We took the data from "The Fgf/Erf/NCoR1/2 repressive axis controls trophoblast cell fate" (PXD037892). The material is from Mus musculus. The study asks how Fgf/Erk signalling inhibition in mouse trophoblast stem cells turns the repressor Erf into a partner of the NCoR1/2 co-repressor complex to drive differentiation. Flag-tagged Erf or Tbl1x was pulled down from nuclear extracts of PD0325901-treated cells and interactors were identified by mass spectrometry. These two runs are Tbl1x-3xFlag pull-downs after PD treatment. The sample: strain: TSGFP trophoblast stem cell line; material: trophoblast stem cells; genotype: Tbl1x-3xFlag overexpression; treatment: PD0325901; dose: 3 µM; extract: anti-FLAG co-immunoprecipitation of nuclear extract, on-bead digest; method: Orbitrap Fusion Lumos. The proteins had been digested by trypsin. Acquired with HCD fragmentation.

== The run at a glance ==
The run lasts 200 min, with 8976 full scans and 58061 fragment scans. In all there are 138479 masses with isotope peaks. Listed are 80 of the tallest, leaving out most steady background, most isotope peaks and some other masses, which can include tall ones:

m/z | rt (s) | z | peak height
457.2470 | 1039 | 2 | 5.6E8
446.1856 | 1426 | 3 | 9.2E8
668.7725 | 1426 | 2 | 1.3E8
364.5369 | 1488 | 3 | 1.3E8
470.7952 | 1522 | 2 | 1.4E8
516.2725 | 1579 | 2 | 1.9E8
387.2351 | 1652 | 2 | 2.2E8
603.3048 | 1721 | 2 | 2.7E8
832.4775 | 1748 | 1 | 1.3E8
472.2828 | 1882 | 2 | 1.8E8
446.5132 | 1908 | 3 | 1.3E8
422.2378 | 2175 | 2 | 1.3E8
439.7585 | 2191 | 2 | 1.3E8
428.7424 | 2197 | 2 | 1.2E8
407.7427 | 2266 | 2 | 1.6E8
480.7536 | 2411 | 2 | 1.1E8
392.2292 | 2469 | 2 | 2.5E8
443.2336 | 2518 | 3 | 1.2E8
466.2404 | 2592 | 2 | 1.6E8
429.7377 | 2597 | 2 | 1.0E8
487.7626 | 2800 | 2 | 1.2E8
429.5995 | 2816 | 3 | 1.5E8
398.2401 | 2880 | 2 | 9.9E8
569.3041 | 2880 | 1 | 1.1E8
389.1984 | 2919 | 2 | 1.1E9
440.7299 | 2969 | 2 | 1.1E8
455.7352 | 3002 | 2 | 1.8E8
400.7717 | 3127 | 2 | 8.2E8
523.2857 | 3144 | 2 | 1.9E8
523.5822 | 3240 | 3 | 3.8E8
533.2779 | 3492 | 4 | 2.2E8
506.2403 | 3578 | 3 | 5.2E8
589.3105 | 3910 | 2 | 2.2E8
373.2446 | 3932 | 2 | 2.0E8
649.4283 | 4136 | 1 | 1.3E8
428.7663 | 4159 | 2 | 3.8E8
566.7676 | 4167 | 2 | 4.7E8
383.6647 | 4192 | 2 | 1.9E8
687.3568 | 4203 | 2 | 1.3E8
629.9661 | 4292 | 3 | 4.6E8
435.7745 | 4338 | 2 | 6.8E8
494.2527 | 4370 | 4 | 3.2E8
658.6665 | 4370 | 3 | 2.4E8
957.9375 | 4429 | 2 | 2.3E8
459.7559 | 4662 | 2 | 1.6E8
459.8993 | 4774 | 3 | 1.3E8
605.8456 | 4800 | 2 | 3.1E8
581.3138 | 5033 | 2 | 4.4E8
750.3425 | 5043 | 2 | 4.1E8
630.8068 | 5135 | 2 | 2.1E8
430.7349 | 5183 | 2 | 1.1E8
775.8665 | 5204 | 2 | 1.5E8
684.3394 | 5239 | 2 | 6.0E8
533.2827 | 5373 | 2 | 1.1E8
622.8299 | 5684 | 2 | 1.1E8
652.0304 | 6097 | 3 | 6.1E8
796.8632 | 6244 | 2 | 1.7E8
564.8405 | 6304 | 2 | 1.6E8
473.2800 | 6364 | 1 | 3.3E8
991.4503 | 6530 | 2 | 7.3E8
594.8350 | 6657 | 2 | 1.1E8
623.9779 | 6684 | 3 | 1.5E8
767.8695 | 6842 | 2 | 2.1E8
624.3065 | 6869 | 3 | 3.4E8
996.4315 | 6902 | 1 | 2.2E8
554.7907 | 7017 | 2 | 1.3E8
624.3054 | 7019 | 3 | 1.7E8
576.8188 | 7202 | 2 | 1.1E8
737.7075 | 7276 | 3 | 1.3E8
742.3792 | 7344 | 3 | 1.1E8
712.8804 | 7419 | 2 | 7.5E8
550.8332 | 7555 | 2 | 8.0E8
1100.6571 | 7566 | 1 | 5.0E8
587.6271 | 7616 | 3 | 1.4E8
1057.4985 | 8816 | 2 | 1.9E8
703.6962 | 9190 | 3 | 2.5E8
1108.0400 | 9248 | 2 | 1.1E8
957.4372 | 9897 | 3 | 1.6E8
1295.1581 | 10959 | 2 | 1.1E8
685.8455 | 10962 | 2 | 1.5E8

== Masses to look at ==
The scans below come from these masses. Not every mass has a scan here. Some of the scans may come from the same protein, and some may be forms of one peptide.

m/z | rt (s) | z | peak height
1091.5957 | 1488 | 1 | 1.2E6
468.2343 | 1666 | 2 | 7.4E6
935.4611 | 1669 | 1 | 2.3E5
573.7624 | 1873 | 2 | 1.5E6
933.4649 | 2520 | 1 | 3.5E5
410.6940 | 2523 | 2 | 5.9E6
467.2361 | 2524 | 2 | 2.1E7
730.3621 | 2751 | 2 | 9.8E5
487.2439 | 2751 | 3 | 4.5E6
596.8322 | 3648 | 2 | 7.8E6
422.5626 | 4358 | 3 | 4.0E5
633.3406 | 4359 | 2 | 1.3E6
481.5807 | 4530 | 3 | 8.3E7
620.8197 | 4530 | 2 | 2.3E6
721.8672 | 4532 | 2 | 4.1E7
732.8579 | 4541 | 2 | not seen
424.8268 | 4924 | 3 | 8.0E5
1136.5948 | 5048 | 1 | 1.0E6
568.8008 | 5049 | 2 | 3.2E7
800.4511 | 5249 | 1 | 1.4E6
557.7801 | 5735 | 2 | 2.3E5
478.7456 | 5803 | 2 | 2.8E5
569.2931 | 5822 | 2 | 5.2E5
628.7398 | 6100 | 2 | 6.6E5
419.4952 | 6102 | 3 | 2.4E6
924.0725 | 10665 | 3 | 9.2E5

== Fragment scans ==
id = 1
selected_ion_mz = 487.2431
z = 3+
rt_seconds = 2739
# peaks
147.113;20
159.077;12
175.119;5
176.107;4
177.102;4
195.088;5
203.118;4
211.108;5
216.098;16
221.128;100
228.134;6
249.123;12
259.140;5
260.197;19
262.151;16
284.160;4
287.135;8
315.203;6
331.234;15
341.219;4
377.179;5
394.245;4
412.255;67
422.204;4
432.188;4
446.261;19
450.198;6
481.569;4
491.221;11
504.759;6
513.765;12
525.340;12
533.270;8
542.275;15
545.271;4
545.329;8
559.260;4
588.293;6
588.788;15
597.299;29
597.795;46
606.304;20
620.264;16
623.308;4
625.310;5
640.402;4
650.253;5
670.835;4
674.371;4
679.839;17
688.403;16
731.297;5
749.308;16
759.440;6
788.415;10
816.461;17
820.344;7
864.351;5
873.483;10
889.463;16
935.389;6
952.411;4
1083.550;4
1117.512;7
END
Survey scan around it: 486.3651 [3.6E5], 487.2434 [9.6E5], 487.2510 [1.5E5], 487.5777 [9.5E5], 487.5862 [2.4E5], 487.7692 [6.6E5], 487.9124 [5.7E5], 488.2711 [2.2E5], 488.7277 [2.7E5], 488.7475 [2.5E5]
Hits:
1) TFQGHTNEVN[Deamidated]AIK - high, 99%
From: F-box-like/WD repeat-containing protein TBL1X (Tbl1x, Q9QXE7) (or a close relative)
Ion assignments: 147.11 -> y1, 260.20 -> y2, 331.23 -> y3, 446.26 -> y4, 545.33 -> y5, 674.37 -> y6, 788.42 -> y7, 889.46 -> y8, 513.77 -> y9 2+, 1083.55 -> y10, 542.28 -> y10 2+, 606.30 -> y11 2+, 679.84 -> y12 2+, 249.12 -> b2, 377.18 -> b3, 504.76 -> y9-H2O 2+, 533.27 -> y10-H2O 2+, 597.30 -> y11-H2O 2+, 597.80 -> y11-NH3 2+, 670.84 -> y12-H2O 2+, 221.13 -> a2, 481.57 -> precursor-NH3 3+, 195.09 -> internal GH, 216.10 -> internal TN

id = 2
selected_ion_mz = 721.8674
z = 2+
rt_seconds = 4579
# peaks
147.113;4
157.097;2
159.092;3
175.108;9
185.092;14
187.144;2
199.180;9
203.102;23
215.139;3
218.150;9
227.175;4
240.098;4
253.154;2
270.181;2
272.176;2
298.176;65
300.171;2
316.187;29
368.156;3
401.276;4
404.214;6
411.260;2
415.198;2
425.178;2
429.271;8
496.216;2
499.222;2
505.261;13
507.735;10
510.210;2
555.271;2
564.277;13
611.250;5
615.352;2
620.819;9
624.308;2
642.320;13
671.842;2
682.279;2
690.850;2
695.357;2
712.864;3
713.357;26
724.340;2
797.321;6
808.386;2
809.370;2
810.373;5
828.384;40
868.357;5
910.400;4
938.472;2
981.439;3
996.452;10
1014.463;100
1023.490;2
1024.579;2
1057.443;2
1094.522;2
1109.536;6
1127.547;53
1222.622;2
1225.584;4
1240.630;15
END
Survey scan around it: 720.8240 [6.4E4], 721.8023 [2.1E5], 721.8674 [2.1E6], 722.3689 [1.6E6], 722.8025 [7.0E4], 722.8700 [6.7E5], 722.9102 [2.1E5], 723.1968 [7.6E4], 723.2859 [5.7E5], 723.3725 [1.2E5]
Hits:
1) TTIIWDAHTGEAK - high, 99%
From: F-box-like/WD repeat-containing protein TBL1X (Tbl1x, Q9QXE7) (or a close relative)
Ion assignments: 147.11 -> y1, 218.15 -> y2, 404.21 -> y4, 505.26 -> y5, 642.32 -> y6, 713.36 -> y7, 828.38 -> y8, 1014.46 -> y9, 507.74 -> y9 2+, 1127.55 -> y10, 564.28 -> y10 2+, 1240.63 -> y11, 620.82 -> y11 2+, 203.10 -> b2, 316.19 -> b3, 429.27 -> b4, 615.35 -> b5, 938.47 -> b8, 1225.58 -> b11, 624.31 -> y6-H2O, 810.37 -> y8-H2O, 996.45 -> y9-H2O, 499.22 -> y9-NH3 2+, 1109.54 -> y10-H2O, 555.27 -> y10-H2O 2+, 1222.62 -> y11-H2O, 185.09 -> b2-H2O, 298.18 -> b3-H2O, 411.26 -> b4-H2O, 175.11 -> a2, 401.28 -> a4, 712.86 -> precursor-H2O 2+, 187.14 -> internal TI-CO, 199.18 -> internal II-CO, 215.14 -> internal TI, 227.18 -> internal II, 272.18 -> internal IW-CO, 300.17 -> internal IW, 415.20 -> internal IWD, 425.18 -> internal DAHT, 510.21 -> internal WDAH, 159.09 -> imm. W

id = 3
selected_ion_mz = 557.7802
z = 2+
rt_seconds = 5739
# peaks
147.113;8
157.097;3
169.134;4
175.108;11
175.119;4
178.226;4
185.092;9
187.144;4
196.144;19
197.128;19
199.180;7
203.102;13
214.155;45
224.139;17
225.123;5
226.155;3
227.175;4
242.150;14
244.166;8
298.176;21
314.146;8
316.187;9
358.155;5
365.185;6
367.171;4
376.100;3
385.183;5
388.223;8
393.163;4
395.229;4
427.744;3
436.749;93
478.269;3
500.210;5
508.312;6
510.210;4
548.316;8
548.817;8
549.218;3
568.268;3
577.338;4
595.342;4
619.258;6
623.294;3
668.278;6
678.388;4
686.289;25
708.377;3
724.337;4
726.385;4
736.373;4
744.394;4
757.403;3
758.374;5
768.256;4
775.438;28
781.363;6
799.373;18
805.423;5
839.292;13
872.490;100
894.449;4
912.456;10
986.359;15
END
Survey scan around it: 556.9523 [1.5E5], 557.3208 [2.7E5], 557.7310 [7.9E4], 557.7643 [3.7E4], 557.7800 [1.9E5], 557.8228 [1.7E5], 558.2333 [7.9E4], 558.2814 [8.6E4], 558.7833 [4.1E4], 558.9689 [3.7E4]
Against scan 2, this peptide measures about 328.17 Da lighter. The peaks in common include that scan's b2 and b3. Shifted by that mass: scan 2's y6 to 314.15 (y3 here), y7 to 385.18 (y4 here), y8 to 500.21 (y5 here), y9 to 686.29 (y6 here), y10 to 799.37 (y7 here).
Hits:
1) TTIIWDAHTG - high, 99%
From: F-box-like/WD repeat-containing protein TBL1X (Tbl1x, Q9QXE7) (or a close relative)
Ion assignments: 314.15 -> y3, 385.18 -> y4, 500.21 -> y5, 686.29 -> y6, 799.37 -> y7, 912.46 -> y8, 203.10 -> b2, 316.19 -> b3, 367.17 -> y4-H2O, 668.28 -> y6-H2O, 781.36 -> y7-H2O, 894.45 -> y8-H2O, 185.09 -> b2-H2O, 298.18 -> b3-H2O, 175.11 -> a2, 510.21 -> internal WDAH

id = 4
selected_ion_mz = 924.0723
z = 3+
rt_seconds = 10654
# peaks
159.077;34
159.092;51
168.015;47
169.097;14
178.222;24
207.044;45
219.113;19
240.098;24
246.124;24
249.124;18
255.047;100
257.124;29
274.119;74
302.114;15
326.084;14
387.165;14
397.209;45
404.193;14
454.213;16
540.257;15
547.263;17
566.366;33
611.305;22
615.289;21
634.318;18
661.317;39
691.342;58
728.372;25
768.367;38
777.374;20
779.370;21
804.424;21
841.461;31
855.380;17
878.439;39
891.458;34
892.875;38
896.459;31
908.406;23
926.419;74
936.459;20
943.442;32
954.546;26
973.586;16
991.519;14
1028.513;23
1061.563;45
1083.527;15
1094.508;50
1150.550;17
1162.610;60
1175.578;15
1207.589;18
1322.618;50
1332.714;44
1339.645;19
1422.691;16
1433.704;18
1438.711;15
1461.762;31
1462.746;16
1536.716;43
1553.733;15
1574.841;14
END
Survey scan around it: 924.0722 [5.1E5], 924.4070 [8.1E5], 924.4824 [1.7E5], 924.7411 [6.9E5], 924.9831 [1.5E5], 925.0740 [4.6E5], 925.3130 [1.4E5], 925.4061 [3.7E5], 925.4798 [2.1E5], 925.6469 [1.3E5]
Hits:
1) QQFPFHSAPALDVDWQNNTTFASC[Methylthio] - fairly high, 90%
From: F-box-like/WD repeat-containing protein TBL1X (Tbl1x, Q9QXE7)
Ion assignments: 168.02 -> y1, 255.05 -> y2, 326.08 -> y3, 257.12 -> b2, 404.19 -> b3, 943.44 -> b8, 1339.65 -> b12, 1438.71 -> b13, 1553.73 -> b14, 777.37 -> b14 2+, 240.10 -> b2-NH3, 387.17 -> b3-NH3, 855.38 -> b7-NH3, 926.42 -> b8-NH3, 1094.51 -> b10-NH3, 547.26 -> b10-H2O 2+, 1207.59 -> b11-NH3, 1322.62 -> b12-NH3, 661.32 -> b12-H2O 2+, 1536.72 -> b14-NH3, 768.37 -> b14-H2O 2+, 397.21 -> internal PALD, 540.26 -> internal PFHSA, 611.31 -> internal PALDVD, 159.09 -> imm. W

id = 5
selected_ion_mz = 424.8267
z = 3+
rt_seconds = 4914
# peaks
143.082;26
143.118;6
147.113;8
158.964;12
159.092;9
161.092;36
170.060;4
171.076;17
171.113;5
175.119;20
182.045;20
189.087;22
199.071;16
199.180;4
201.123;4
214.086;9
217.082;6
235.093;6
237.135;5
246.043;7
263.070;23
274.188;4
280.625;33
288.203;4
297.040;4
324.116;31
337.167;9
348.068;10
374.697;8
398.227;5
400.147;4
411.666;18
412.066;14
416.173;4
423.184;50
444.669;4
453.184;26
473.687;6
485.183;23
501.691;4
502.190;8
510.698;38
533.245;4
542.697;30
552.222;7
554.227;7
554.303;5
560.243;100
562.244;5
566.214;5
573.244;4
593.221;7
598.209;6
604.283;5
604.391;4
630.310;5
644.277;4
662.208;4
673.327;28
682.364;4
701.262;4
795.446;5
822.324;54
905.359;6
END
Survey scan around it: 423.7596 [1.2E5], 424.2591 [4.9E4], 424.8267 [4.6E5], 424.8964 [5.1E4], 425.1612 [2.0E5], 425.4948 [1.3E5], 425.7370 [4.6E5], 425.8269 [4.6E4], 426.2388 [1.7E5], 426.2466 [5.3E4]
Hits:
1) STDM[Oxidation]C[Methylthio]IHVC[Methylthio]R - high, 99%
From: F-box-like/WD repeat-containing protein TBL1X (Tbl1x, Q9QXE7)
Ion assignments: 175.12 -> y1, 324.12 -> y2, 423.18 -> y3, 560.24 -> y4, 280.63 -> y4 2+, 673.33 -> y5, 337.17 -> y5 2+, 822.32 -> y6, 411.67 -> y6 2+, 485.18 -> y7 2+, 542.70 -> y8 2+, 593.22 -> y9 2+, 189.09 -> b2, 905.36 -> y7-CH4SO, 453.18 -> y7-CH4SO 2+, 510.70 -> y8-CH4SO 2+, 171.08 -> b2-H2O, 161.09 -> a2, 199.07 -> internal TD-H2O, 217.08 -> internal TD, 237.14 -> internal HV, 263.07 -> internal DM[Oxidation], 297.04 -> internal M[Oxidation]C[Methylthio], 400.15 -> internal C[Methylthio]IH, 412.07 -> internal DM[Oxidation]C[Methylthio]

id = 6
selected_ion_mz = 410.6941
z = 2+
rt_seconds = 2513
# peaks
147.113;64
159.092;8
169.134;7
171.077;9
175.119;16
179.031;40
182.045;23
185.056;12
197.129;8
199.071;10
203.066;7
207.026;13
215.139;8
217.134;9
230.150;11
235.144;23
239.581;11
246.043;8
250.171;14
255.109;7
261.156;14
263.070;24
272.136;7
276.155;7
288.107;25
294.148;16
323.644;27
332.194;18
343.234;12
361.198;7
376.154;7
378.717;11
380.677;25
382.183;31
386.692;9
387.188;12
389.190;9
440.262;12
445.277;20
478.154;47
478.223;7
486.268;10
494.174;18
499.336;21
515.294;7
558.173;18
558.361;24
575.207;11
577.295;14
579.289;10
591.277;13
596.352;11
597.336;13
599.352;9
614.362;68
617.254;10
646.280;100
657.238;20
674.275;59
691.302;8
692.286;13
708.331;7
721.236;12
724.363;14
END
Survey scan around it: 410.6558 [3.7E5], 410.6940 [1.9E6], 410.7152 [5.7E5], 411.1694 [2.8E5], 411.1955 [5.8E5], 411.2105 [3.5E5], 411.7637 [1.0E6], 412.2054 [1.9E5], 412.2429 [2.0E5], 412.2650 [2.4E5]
Hits:
1) GC[Methylthio]DRPVK - high, 99%
From: F-box-like/WD repeat-containing protein TBL1X (Tbl1x, Q9QXE7)
Ion assignments: 147.11 -> y1, 343.23 -> y3, 499.34 -> y4, 250.17 -> y4 2+, 614.36 -> y5, 382.18 -> y6 2+, 207.03 -> b2, 478.15 -> b4, 239.58 -> b4 2+, 575.21 -> b5, 288.11 -> b5 2+, 674.28 -> b6, 596.35 -> y5-H2O, 597.34 -> y5-NH3, 179.03 -> a2, 646.28 -> a6, 169.13 -> internal PV-CO, 197.13 -> internal PV, 272.14 -> internal DR

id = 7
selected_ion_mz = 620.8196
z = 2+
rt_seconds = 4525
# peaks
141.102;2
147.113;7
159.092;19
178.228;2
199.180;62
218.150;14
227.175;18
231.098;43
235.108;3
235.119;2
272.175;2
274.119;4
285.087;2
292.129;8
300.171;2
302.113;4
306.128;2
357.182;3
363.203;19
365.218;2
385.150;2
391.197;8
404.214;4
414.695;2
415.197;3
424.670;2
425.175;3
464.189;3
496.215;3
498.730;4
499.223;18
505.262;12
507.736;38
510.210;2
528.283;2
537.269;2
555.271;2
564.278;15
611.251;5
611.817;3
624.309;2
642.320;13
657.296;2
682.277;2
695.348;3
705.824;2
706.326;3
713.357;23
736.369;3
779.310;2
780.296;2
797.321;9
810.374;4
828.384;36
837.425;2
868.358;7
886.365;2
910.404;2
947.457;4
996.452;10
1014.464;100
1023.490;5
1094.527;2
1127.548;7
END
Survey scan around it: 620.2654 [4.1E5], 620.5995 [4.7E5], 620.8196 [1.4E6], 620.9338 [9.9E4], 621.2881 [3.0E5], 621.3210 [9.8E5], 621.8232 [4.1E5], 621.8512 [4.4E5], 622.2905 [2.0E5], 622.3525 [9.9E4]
Relative to scan 2, the neutral mass is about 202.10 Da lighter. The two peak together, so the shorter may have broken off the longer in the ion source. Shared peaks include that scan's y5, y6, y7, y8, y9, y9 2+, y10 and y10 2+. Shifted by that mass: that scan's b4 to 227.18 (b2 here), b11 to 1023.49 (b9 here).
Hits:
1) IIWDAHTGEAK - high, 99%
From: F-box-like/WD repeat-containing protein TBL1X (Tbl1x, Q9QXE7) (or a close relative)
Ion assignments: 147.11 -> y1, 218.15 -> y2, 404.21 -> y4, 505.26 -> y5, 642.32 -> y6, 713.36 -> y7, 357.18 -> y7 2+, 828.38 -> y8, 414.70 -> y8 2+, 1014.46 -> y9, 507.74 -> y9 2+, 1127.55 -> y10, 564.28 -> y10 2+, 227.18 -> b2, 528.28 -> b4, 837.43 -> b7, 1023.49 -> b9, 1094.53 -> b10, 624.31 -> y6-H2O, 695.35 -> y7-H2O, 810.37 -> y8-H2O, 996.45 -> y9-H2O, 498.73 -> y9-H2O 2+, 499.22 -> y9-NH3 2+, 555.27 -> y10-H2O 2+, 199.18 -> a2, 611.82 -> precursor-H2O 2+, 272.18 -> internal IW-CO, 274.12 -> internal WD-CO, 300.17 -> internal IW, 302.11 -> internal WD, 415.20 -> internal IWD, 425.18 -> internal DAHT, 510.21 -> internal WDAH, 159.09 -> imm. W

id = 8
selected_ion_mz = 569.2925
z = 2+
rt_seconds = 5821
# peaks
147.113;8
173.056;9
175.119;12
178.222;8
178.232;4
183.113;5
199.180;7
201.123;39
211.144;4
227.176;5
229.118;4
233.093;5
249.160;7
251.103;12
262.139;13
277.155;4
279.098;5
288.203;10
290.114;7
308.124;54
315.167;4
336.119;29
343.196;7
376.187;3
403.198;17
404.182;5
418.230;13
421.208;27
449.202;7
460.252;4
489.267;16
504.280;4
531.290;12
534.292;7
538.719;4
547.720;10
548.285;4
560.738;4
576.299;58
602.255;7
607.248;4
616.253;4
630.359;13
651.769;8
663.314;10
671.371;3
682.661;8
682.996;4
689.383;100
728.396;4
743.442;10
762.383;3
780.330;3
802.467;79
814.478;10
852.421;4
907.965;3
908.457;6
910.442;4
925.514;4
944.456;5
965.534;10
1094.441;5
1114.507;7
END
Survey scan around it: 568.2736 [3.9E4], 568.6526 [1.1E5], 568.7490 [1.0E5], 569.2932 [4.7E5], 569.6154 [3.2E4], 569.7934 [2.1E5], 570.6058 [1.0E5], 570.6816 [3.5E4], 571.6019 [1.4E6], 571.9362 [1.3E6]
Hits:
1) GN[Deamidated]YILSAGVDK - high, 98%
From: F-box-like/WD repeat-containing protein TBL1X (Tbl1x, Q9QXE7)
Ion assignments: 147.11 -> y1, 262.14 -> y2, 418.23 -> y4, 489.27 -> y5, 576.30 -> y6, 689.38 -> y7, 802.47 -> y8, 965.53 -> y9, 173.06 -> b2, 336.12 -> b3, 449.20 -> b4, 343.20 -> y3-H2O, 671.37 -> y7-H2O, 308.12 -> a3, 421.21 -> a4, 183.11 -> internal LS-H2O, 199.18 -> internal IL-CO, 201.12 -> internal LS, 227.18 -> internal IL, 249.16 -> internal YI-CO, 251.10 -> internal N[Deamidated]Y-CO, 277.16 -> internal YI, 279.10 -> internal N[Deamidated]Y, 315.17 -> internal SAGV

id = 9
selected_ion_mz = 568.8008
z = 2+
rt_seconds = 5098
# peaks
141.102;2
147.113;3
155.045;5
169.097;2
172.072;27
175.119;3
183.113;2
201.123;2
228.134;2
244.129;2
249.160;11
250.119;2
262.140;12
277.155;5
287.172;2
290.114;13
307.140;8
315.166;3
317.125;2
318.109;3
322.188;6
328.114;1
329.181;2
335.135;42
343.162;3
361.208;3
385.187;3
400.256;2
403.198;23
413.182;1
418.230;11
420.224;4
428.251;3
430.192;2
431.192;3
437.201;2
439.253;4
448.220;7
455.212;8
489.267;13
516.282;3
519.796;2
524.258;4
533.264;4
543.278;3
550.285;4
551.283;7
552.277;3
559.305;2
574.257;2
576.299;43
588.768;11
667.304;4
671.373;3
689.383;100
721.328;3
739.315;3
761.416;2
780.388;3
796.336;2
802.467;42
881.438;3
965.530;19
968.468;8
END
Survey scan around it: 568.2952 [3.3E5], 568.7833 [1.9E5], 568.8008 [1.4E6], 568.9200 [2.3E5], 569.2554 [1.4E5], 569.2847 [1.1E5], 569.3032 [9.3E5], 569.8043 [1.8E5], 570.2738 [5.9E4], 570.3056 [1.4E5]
Relative to scan 8, this peptide measures about 0.98 Da lighter. Shared peaks include scan 8's y1, y2, y4, y5, y6, y7, y8 and y9. Shifted by that mass: that scan's b2 to 172.07, b3 to 335.14, b4 to 448.22.
Hits:
1) GNYILSAGVDK - high, 99%
From: F-box-like/WD repeat-containing protein TBL1X (Tbl1x, Q9QXE7)
Ion assignments: 147.11 -> y1, 262.14 -> y2, 361.21 -> y3, 418.23 -> y4, 489.27 -> y5, 576.30 -> y6, 689.38 -> y7, 802.47 -> y8, 965.53 -> y9, 172.07 -> b2, 335.14 -> b3, 448.22 -> b4, 244.13 -> y2-H2O, 671.37 -> y7-H2O, 155.05 -> b2-NH3, 317.13 -> b3-H2O, 318.11 -> b3-NH3, 431.19 -> b4-NH3, 307.14 -> a3, 420.22 -> a4, 183.11 -> internal LS-H2O, 201.12 -> internal LS, 228.13 -> internal AGV, 249.16 -> internal YI-CO, 277.16 -> internal YI, 315.17 -> internal SAGV, 329.18 -> internal LSAG, 343.16 -> internal AGVD

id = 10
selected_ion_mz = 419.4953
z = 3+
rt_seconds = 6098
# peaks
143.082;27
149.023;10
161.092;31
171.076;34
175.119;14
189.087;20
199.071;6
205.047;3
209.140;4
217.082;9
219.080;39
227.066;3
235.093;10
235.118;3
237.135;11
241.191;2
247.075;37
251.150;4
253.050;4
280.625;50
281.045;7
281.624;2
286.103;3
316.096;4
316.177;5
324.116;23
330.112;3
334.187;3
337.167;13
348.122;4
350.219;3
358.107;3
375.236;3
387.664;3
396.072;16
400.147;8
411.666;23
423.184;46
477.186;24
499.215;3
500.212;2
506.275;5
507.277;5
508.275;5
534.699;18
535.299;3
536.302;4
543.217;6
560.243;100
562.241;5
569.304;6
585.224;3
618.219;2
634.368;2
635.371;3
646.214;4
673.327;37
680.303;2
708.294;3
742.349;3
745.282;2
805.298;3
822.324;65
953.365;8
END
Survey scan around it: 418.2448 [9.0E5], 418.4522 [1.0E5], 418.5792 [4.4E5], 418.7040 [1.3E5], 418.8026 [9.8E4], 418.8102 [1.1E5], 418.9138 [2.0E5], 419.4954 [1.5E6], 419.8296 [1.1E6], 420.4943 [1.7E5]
Against scan 5, this peptide measures about 15.99 Da lighter. Recurring here: scan 5's y2, y3, y4, y4 2+, y5, y5 2+, y6 and y6 2+. Shifted by that mass, divided by the ion's charge: scan 5's y7 2+ to 477.19, y8 2+ to 534.70, y9 2+ to 585.22.
Hits:
1) STDMC[Methylthio]IHVC[Methylthio]R - high, 99%
From: F-box-like/WD repeat-containing protein TBL1X (Tbl1x, Q9QXE7)
Ion assignments: 175.12 -> y1, 324.12 -> y2, 423.18 -> y3, 560.24 -> y4, 280.63 -> y4 2+, 673.33 -> y5, 337.17 -> y5 2+, 822.32 -> y6, 411.67 -> y6 2+, 953.37 -> y7, 477.19 -> y7 2+, 534.70 -> y8 2+, 585.22 -> y9 2+, 189.09 -> b2, 543.22 -> y4-NH3, 805.30 -> y6-NH3, 171.08 -> b2-H2O, 286.10 -> b3-H2O, 161.09 -> a2, 199.07 -> internal TD-H2O, 209.14 -> internal HV-CO, 217.08 -> internal TD, 219.08 -> internal DM-CO, 237.14 -> internal HV, 247.08 -> internal DM, 251.15 -> internal IH, 253.05 -> internal MC[Methylthio]-CO, 281.05 -> internal MC[Methylthio], 330.11 -> internal TDM-H2O, 348.12 -> internal TDM, 350.22 -> internal IHV, 396.07 -> internal DMC[Methylthio], 400.15 -> internal C[Methylthio]IH, 499.22 -> internal C[Methylthio]IHV

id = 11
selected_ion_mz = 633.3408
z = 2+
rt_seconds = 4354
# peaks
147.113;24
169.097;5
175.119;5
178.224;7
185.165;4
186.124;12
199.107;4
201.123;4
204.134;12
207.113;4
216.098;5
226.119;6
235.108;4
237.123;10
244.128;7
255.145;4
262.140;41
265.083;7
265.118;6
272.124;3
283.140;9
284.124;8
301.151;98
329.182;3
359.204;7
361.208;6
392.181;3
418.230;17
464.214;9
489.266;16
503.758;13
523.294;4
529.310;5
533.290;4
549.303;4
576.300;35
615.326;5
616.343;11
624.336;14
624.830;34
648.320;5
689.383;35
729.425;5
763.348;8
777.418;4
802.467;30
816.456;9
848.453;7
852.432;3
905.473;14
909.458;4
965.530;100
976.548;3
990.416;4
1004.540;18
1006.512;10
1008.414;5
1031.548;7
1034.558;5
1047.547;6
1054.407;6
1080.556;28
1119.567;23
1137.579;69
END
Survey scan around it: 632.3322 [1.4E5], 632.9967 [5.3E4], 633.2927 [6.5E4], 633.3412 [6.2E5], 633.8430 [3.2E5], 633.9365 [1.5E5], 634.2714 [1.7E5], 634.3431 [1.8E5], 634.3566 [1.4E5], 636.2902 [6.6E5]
Relative to scan 8, this peptide measures about 128.10 Da heavier. Shared peaks include scan 8's y1, y2, y4, y5, y6, y7, y8 and y9. Moved by the same mass: that scan's b2 to 301.15 (b3 here), b3 to 464.21 (b4 here).
Hits:
1) KGN[Deamidated]YILSAGVDK - high, 99%
From: F-box-like/WD repeat-containing protein TBL1X (Tbl1x, Q9QXE7)
Ion assignments: 147.11 -> y1, 262.14 -> y2, 361.21 -> y3, 418.23 -> y4, 489.27 -> y5, 576.30 -> y6, 689.38 -> y7, 802.47 -> y8, 965.53 -> y9, 1080.56 -> y10, 1137.58 -> y11, 186.12 -> b2, 301.15 -> b3, 464.21 -> b4, 777.42 -> b7, 848.45 -> b8, 905.47 -> b9, 1004.54 -> b10, 1119.57 -> b11, 244.13 -> y2-H2O, 169.10 -> b2-NH3, 283.14 -> b3-H2O, 284.12 -> b3-NH3, 976.55 -> a10, 624.34 -> precursor-H2O 2+, 624.83 -> precursor-NH3 2+, 201.12 -> internal LS, 216.10 -> internal SAG, 272.12 -> internal GVD, 329.18 -> internal LSAG, 392.18 -> internal N[Deamidated]YI

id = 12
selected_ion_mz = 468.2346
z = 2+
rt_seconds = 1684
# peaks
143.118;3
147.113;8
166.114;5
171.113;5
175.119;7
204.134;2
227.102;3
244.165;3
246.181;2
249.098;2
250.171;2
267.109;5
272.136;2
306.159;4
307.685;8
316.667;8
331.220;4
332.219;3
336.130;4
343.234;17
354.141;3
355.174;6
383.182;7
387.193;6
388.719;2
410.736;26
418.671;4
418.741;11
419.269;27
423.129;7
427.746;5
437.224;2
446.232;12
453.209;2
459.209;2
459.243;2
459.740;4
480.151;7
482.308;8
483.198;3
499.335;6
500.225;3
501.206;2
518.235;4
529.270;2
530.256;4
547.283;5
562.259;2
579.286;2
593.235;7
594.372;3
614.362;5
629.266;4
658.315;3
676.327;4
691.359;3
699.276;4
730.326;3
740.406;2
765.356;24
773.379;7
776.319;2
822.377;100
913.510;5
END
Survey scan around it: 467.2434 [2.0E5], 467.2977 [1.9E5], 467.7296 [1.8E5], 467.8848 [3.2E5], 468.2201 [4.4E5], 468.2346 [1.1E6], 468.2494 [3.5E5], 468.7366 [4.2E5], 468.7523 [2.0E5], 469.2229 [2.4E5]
Relative to scan 6, the neutral mass is about 115.08 Da heavier. Shared peaks include that scan's y1, y3, y4, y4 2+ and y5. Moved by the same mass: that scan's b4 to 593.24 (b5 here).
Hits:
1) LGC[Trioxidation]DRPVK - fairly high, 90%
From: F-box-like/WD repeat-containing protein TBL1X (Tbl1x, Q9QXE7)
Ion assignments: 147.11 -> y1, 246.18 -> y2, 343.23 -> y3, 499.34 -> y4, 250.17 -> y4 2+, 614.36 -> y5, 307.69 -> y5 2+, 765.36 -> y6, 383.18 -> y6 2+, 822.38 -> y7, 171.11 -> b2, 593.24 -> b5, 482.31 -> y4-NH3, 143.12 -> a2, 272.14 -> internal DR, 423.13 -> internal C[Trioxidation]DR, 480.15 -> internal GC[Trioxidation]DR

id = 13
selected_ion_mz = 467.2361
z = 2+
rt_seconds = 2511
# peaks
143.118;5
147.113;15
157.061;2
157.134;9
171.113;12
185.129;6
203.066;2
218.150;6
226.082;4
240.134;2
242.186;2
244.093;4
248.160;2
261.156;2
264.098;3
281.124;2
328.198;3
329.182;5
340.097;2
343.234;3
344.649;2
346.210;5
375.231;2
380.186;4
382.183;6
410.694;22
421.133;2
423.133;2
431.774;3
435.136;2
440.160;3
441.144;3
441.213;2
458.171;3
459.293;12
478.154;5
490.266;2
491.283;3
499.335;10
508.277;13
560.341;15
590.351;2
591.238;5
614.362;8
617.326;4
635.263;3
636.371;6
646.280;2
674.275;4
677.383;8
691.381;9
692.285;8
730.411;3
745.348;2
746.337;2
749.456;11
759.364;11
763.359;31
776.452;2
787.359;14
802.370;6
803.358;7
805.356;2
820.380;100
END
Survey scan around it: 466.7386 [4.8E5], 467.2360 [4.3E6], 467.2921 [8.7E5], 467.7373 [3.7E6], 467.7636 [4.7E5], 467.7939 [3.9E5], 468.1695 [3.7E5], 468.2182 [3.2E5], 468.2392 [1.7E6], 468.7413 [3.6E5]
Relative to scan 12, the neutral mass is about 2.00 Da lighter. Recurring here: that scan's b2, y1, y3, y4 and y5. Shifted by that mass, divided by the ion's charge: scan 12's b5 to 591.24, y6 to 763.36, y6 2+ to 382.18, y7 to 820.38.
Hits:
1) LGC[Methylthio]DRPVK - high, 99%
From: F-box-like/WD repeat-containing protein TBL1X (Tbl1x, Q9QXE7)
Ion assignments: 147.11 -> y1, 343.23 -> y3, 499.34 -> y4, 614.36 -> y5, 763.36 -> y6, 382.18 -> y6 2+, 820.38 -> y7, 410.69 -> y7 2+, 171.11 -> b2, 435.14 -> b4, 591.24 -> b5, 344.65 -> b6 2+, 787.36 -> b7, 745.35 -> y6-H2O, 746.34 -> y6-NH3, 802.37 -> y7-H2O, 803.36 -> y7-NH3, 143.12 -> a2, 759.36 -> a7, 421.13 -> internal C[Methylthio]DR, 478.15 -> internal GC[Methylthio]DR
Probably mixed in: ENMTLQAK (2+), giving 218.15 -> y2, 244.09 -> b2, 346.21 -> y3, 459.29 -> y4, 560.34 -> y5, 691.38 -> y6

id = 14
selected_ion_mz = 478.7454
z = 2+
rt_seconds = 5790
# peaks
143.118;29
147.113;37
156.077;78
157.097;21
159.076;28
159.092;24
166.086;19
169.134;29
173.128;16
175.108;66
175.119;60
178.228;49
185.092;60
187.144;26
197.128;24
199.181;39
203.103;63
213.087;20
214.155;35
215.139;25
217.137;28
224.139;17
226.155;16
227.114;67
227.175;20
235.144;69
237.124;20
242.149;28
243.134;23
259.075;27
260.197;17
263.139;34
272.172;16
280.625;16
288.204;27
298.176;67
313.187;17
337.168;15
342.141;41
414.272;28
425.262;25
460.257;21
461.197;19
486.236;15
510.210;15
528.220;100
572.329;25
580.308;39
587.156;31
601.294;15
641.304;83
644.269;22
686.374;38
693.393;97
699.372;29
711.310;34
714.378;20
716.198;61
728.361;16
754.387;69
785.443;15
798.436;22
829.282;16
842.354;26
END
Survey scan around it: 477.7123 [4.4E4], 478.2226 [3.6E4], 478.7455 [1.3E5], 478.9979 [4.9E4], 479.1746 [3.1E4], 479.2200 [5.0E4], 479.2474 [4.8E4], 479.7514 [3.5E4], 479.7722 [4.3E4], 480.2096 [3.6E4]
Against scan 3, the neutral mass is about 158.07 Da lighter. The peaks in common include scan 3's b2. Shifted by that mass: that scan's y3 to 156.08 (y1 here), y4 to 227.11 (y2 here), y5 to 342.14 (y3 here), y6 to 528.22 (y4 here), y7 to 641.30 (y5 here).
Hits:
1) TTIIWDAH - high, 99%
From: F-box-like/WD repeat-containing protein TBL1X (Tbl1x, Q9QXE7) (or a close relative)
Ion assignments: 156.08 -> y1, 227.11 -> y2, 342.14 -> y3, 528.22 -> y4, 641.30 -> y5, 754.39 -> y6, 203.10 -> b2, 510.21 -> y4-H2O, 185.09 -> b2-H2O, 298.18 -> b3-H2O, 175.11 -> a2, 486.24 -> internal IWDA, 159.09 -> imm. W

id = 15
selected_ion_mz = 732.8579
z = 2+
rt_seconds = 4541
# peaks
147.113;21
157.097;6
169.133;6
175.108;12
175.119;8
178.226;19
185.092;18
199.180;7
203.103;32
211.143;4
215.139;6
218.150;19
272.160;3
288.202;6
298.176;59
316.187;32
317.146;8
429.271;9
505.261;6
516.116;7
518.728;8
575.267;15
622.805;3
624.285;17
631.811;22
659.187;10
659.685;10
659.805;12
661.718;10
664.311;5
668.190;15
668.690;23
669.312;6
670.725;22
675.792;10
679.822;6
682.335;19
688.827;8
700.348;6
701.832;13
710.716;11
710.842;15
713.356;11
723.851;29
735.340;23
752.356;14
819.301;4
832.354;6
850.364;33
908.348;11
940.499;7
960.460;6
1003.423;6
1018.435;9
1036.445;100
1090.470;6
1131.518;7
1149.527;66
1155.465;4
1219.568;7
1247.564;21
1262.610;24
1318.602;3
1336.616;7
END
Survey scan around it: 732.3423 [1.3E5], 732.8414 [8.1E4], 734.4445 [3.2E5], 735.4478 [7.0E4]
Against scan 2, the neutral mass is about 21.98 Da heavier. Shared peaks include scan 2's b2, b3, b4, y1, y2, y5 and y7. Shifted by that mass, divided by the ion's charge: that scan's b8 to 960.46, b11 to 1247.56, y8 to 850.36, y9 to 1036.45, y9 2+ to 518.73.
Hits:
1) TTIIWDAHTGEAK, carrying a sodium ion in place of a proton (+21.982 Da) at an undetermined site - fairly high, 90%
From: F-box-like/WD repeat-containing protein TBL1X (Tbl1x, Q9QXE7) (or a close relative)
Ion assignments: 147.11 -> y1, 218.15 -> y2, 505.26 -> y5, 713.36 -> y7, 850.36 -> y8, 1036.45 -> y9, 518.73 -> y9 2+, 1149.53 -> y10, 575.27 -> y10 2+, 1262.61 -> y11, 631.81 -> y11 2+, 682.34 -> y12 2+, 203.10 -> b2, 316.19 -> b3, 429.27 -> b4, 752.36 -> b6, 960.46 -> b8, 1247.56 -> b11, 624.29 -> b11 2+, 1318.60 -> b12, 659.81 -> b12 2+, 832.35 -> y8-H2O, 1018.44 -> y9-H2O, 1131.52 -> y10-H2O, 622.81 -> y11-H2O 2+, 185.09 -> b2-H2O, 298.18 -> b3-H2O, 175.11 -> a2, 1219.57 -> a11, 723.85 -> precursor-H2O 2+, 215.14 -> internal TI

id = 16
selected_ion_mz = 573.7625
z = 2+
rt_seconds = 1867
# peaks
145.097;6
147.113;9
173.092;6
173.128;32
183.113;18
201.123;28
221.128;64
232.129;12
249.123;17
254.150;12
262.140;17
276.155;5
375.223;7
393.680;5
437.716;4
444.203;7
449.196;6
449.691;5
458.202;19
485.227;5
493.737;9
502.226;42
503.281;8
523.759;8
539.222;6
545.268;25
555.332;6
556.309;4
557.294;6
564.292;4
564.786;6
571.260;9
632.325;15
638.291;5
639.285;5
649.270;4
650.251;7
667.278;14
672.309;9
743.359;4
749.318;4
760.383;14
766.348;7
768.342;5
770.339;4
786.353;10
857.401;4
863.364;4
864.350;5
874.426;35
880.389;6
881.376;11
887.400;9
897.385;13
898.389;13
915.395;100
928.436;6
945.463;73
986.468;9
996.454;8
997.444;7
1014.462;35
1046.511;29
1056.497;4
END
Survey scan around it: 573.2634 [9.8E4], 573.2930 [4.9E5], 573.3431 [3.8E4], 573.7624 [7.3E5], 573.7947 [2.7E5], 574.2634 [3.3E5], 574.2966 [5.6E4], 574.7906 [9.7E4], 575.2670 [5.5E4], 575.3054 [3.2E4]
Relative to scan 1, this peptide measures about 313.20 Da lighter. The peaks in common include scan 1's b2. Moved by the same mass: that scan's y5 to 232.13 (y2 here), y10 to 770.34 (y7 here).
Hits:
1) TFQGHTNEVN - high, 99%
From: F-box-like/WD repeat-containing protein TBL1X (Tbl1x, Q9QXE7) (or a close relative)
Ion assignments: 232.13 -> y2, 770.34 -> y7, 249.12 -> b2, 571.26 -> b5, 672.31 -> b6, 786.35 -> b7, 393.68 -> b7 2+, 915.40 -> b8, 458.20 -> b8 2+, 1014.46 -> b9, 880.39 -> y8-H2O, 881.38 -> y8-NH3, 768.34 -> b7-H2O, 897.39 -> b8-H2O, 449.20 -> b8-H2O 2+, 449.69 -> b8-NH3 2+, 996.45 -> b9-H2O, 997.44 -> b9-NH3, 221.13 -> a2, 887.40 -> a8, 986.47 -> a9, 898.39 -> b8-H2O 13C

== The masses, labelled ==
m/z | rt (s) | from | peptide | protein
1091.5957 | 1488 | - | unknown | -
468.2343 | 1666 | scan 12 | LGC[Trioxidation]DRPVK | Tbl1x
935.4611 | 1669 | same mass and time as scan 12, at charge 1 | LGC[Trioxidation]DRPVK | Tbl1x
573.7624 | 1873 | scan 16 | TFQGHTNEVN | Tbl1x (or a close relative)
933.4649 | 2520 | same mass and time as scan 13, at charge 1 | LGC[Methylthio]DRPVK | Tbl1x
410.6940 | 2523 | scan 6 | GC[Methylthio]DRPVK | Tbl1x
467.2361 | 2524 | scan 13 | LGC[Methylthio]DRPVK | Tbl1x
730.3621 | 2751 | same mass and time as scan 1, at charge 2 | TFQGHTNEVN[Deamidated]AIK | Tbl1x (or a close relative)
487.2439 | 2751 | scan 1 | TFQGHTNEVN[Deamidated]AIK | Tbl1x (or a close relative)
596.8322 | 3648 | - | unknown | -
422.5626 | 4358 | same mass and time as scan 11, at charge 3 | KGN[Deamidated]YILSAGVDK | Tbl1x
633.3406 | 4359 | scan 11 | KGN[Deamidated]YILSAGVDK | Tbl1x
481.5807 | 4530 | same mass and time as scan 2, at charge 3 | TTIIWDAHTGEAK | Tbl1x (or a close relative)
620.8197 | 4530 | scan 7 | IIWDAHTGEAK | Tbl1x (or a close relative)
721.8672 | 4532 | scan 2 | TTIIWDAHTGEAK | Tbl1x (or a close relative)
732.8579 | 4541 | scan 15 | TTIIWDAHTGEAK and a sodium ion in place of a proton (+21.982 Da), position not fixed by the fragments | Tbl1x (or a close relative)
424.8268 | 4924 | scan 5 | STDM[Oxidation]C[Methylthio]IHVC[Methylthio]R | Tbl1x
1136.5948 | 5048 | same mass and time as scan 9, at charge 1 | GNYILSAGVDK | Tbl1x
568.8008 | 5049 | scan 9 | GNYILSAGVDK | Tbl1x
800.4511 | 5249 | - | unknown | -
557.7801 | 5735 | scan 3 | TTIIWDAHTG | Tbl1x (or a close relative)
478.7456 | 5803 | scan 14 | TTIIWDAH | Tbl1x (or a close relative)
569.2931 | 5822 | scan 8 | GN[Deamidated]YILSAGVDK | Tbl1x
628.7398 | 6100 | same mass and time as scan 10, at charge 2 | STDMC[Methylthio]IHVC[Methylthio]R | Tbl1x
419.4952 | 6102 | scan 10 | STDMC[Methylthio]IHVC[Methylthio]R | Tbl1x
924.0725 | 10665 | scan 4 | QQFPFHSAPALDVDWQNNTTFASC[Methylthio] | Tbl1x

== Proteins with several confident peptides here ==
- Scans 1, 2, 3, 4, 5, 6, 7, 8, 9, 10, 11, 12, 13, 14, 15 and 16: 12 peptides of F-box-like/WD repeat-containing protein TBL1X (Tbl1x, Q9QXE7). These scans cover residues 290-369 of its 527 residues. 6 of the peptides could also come from a close relative.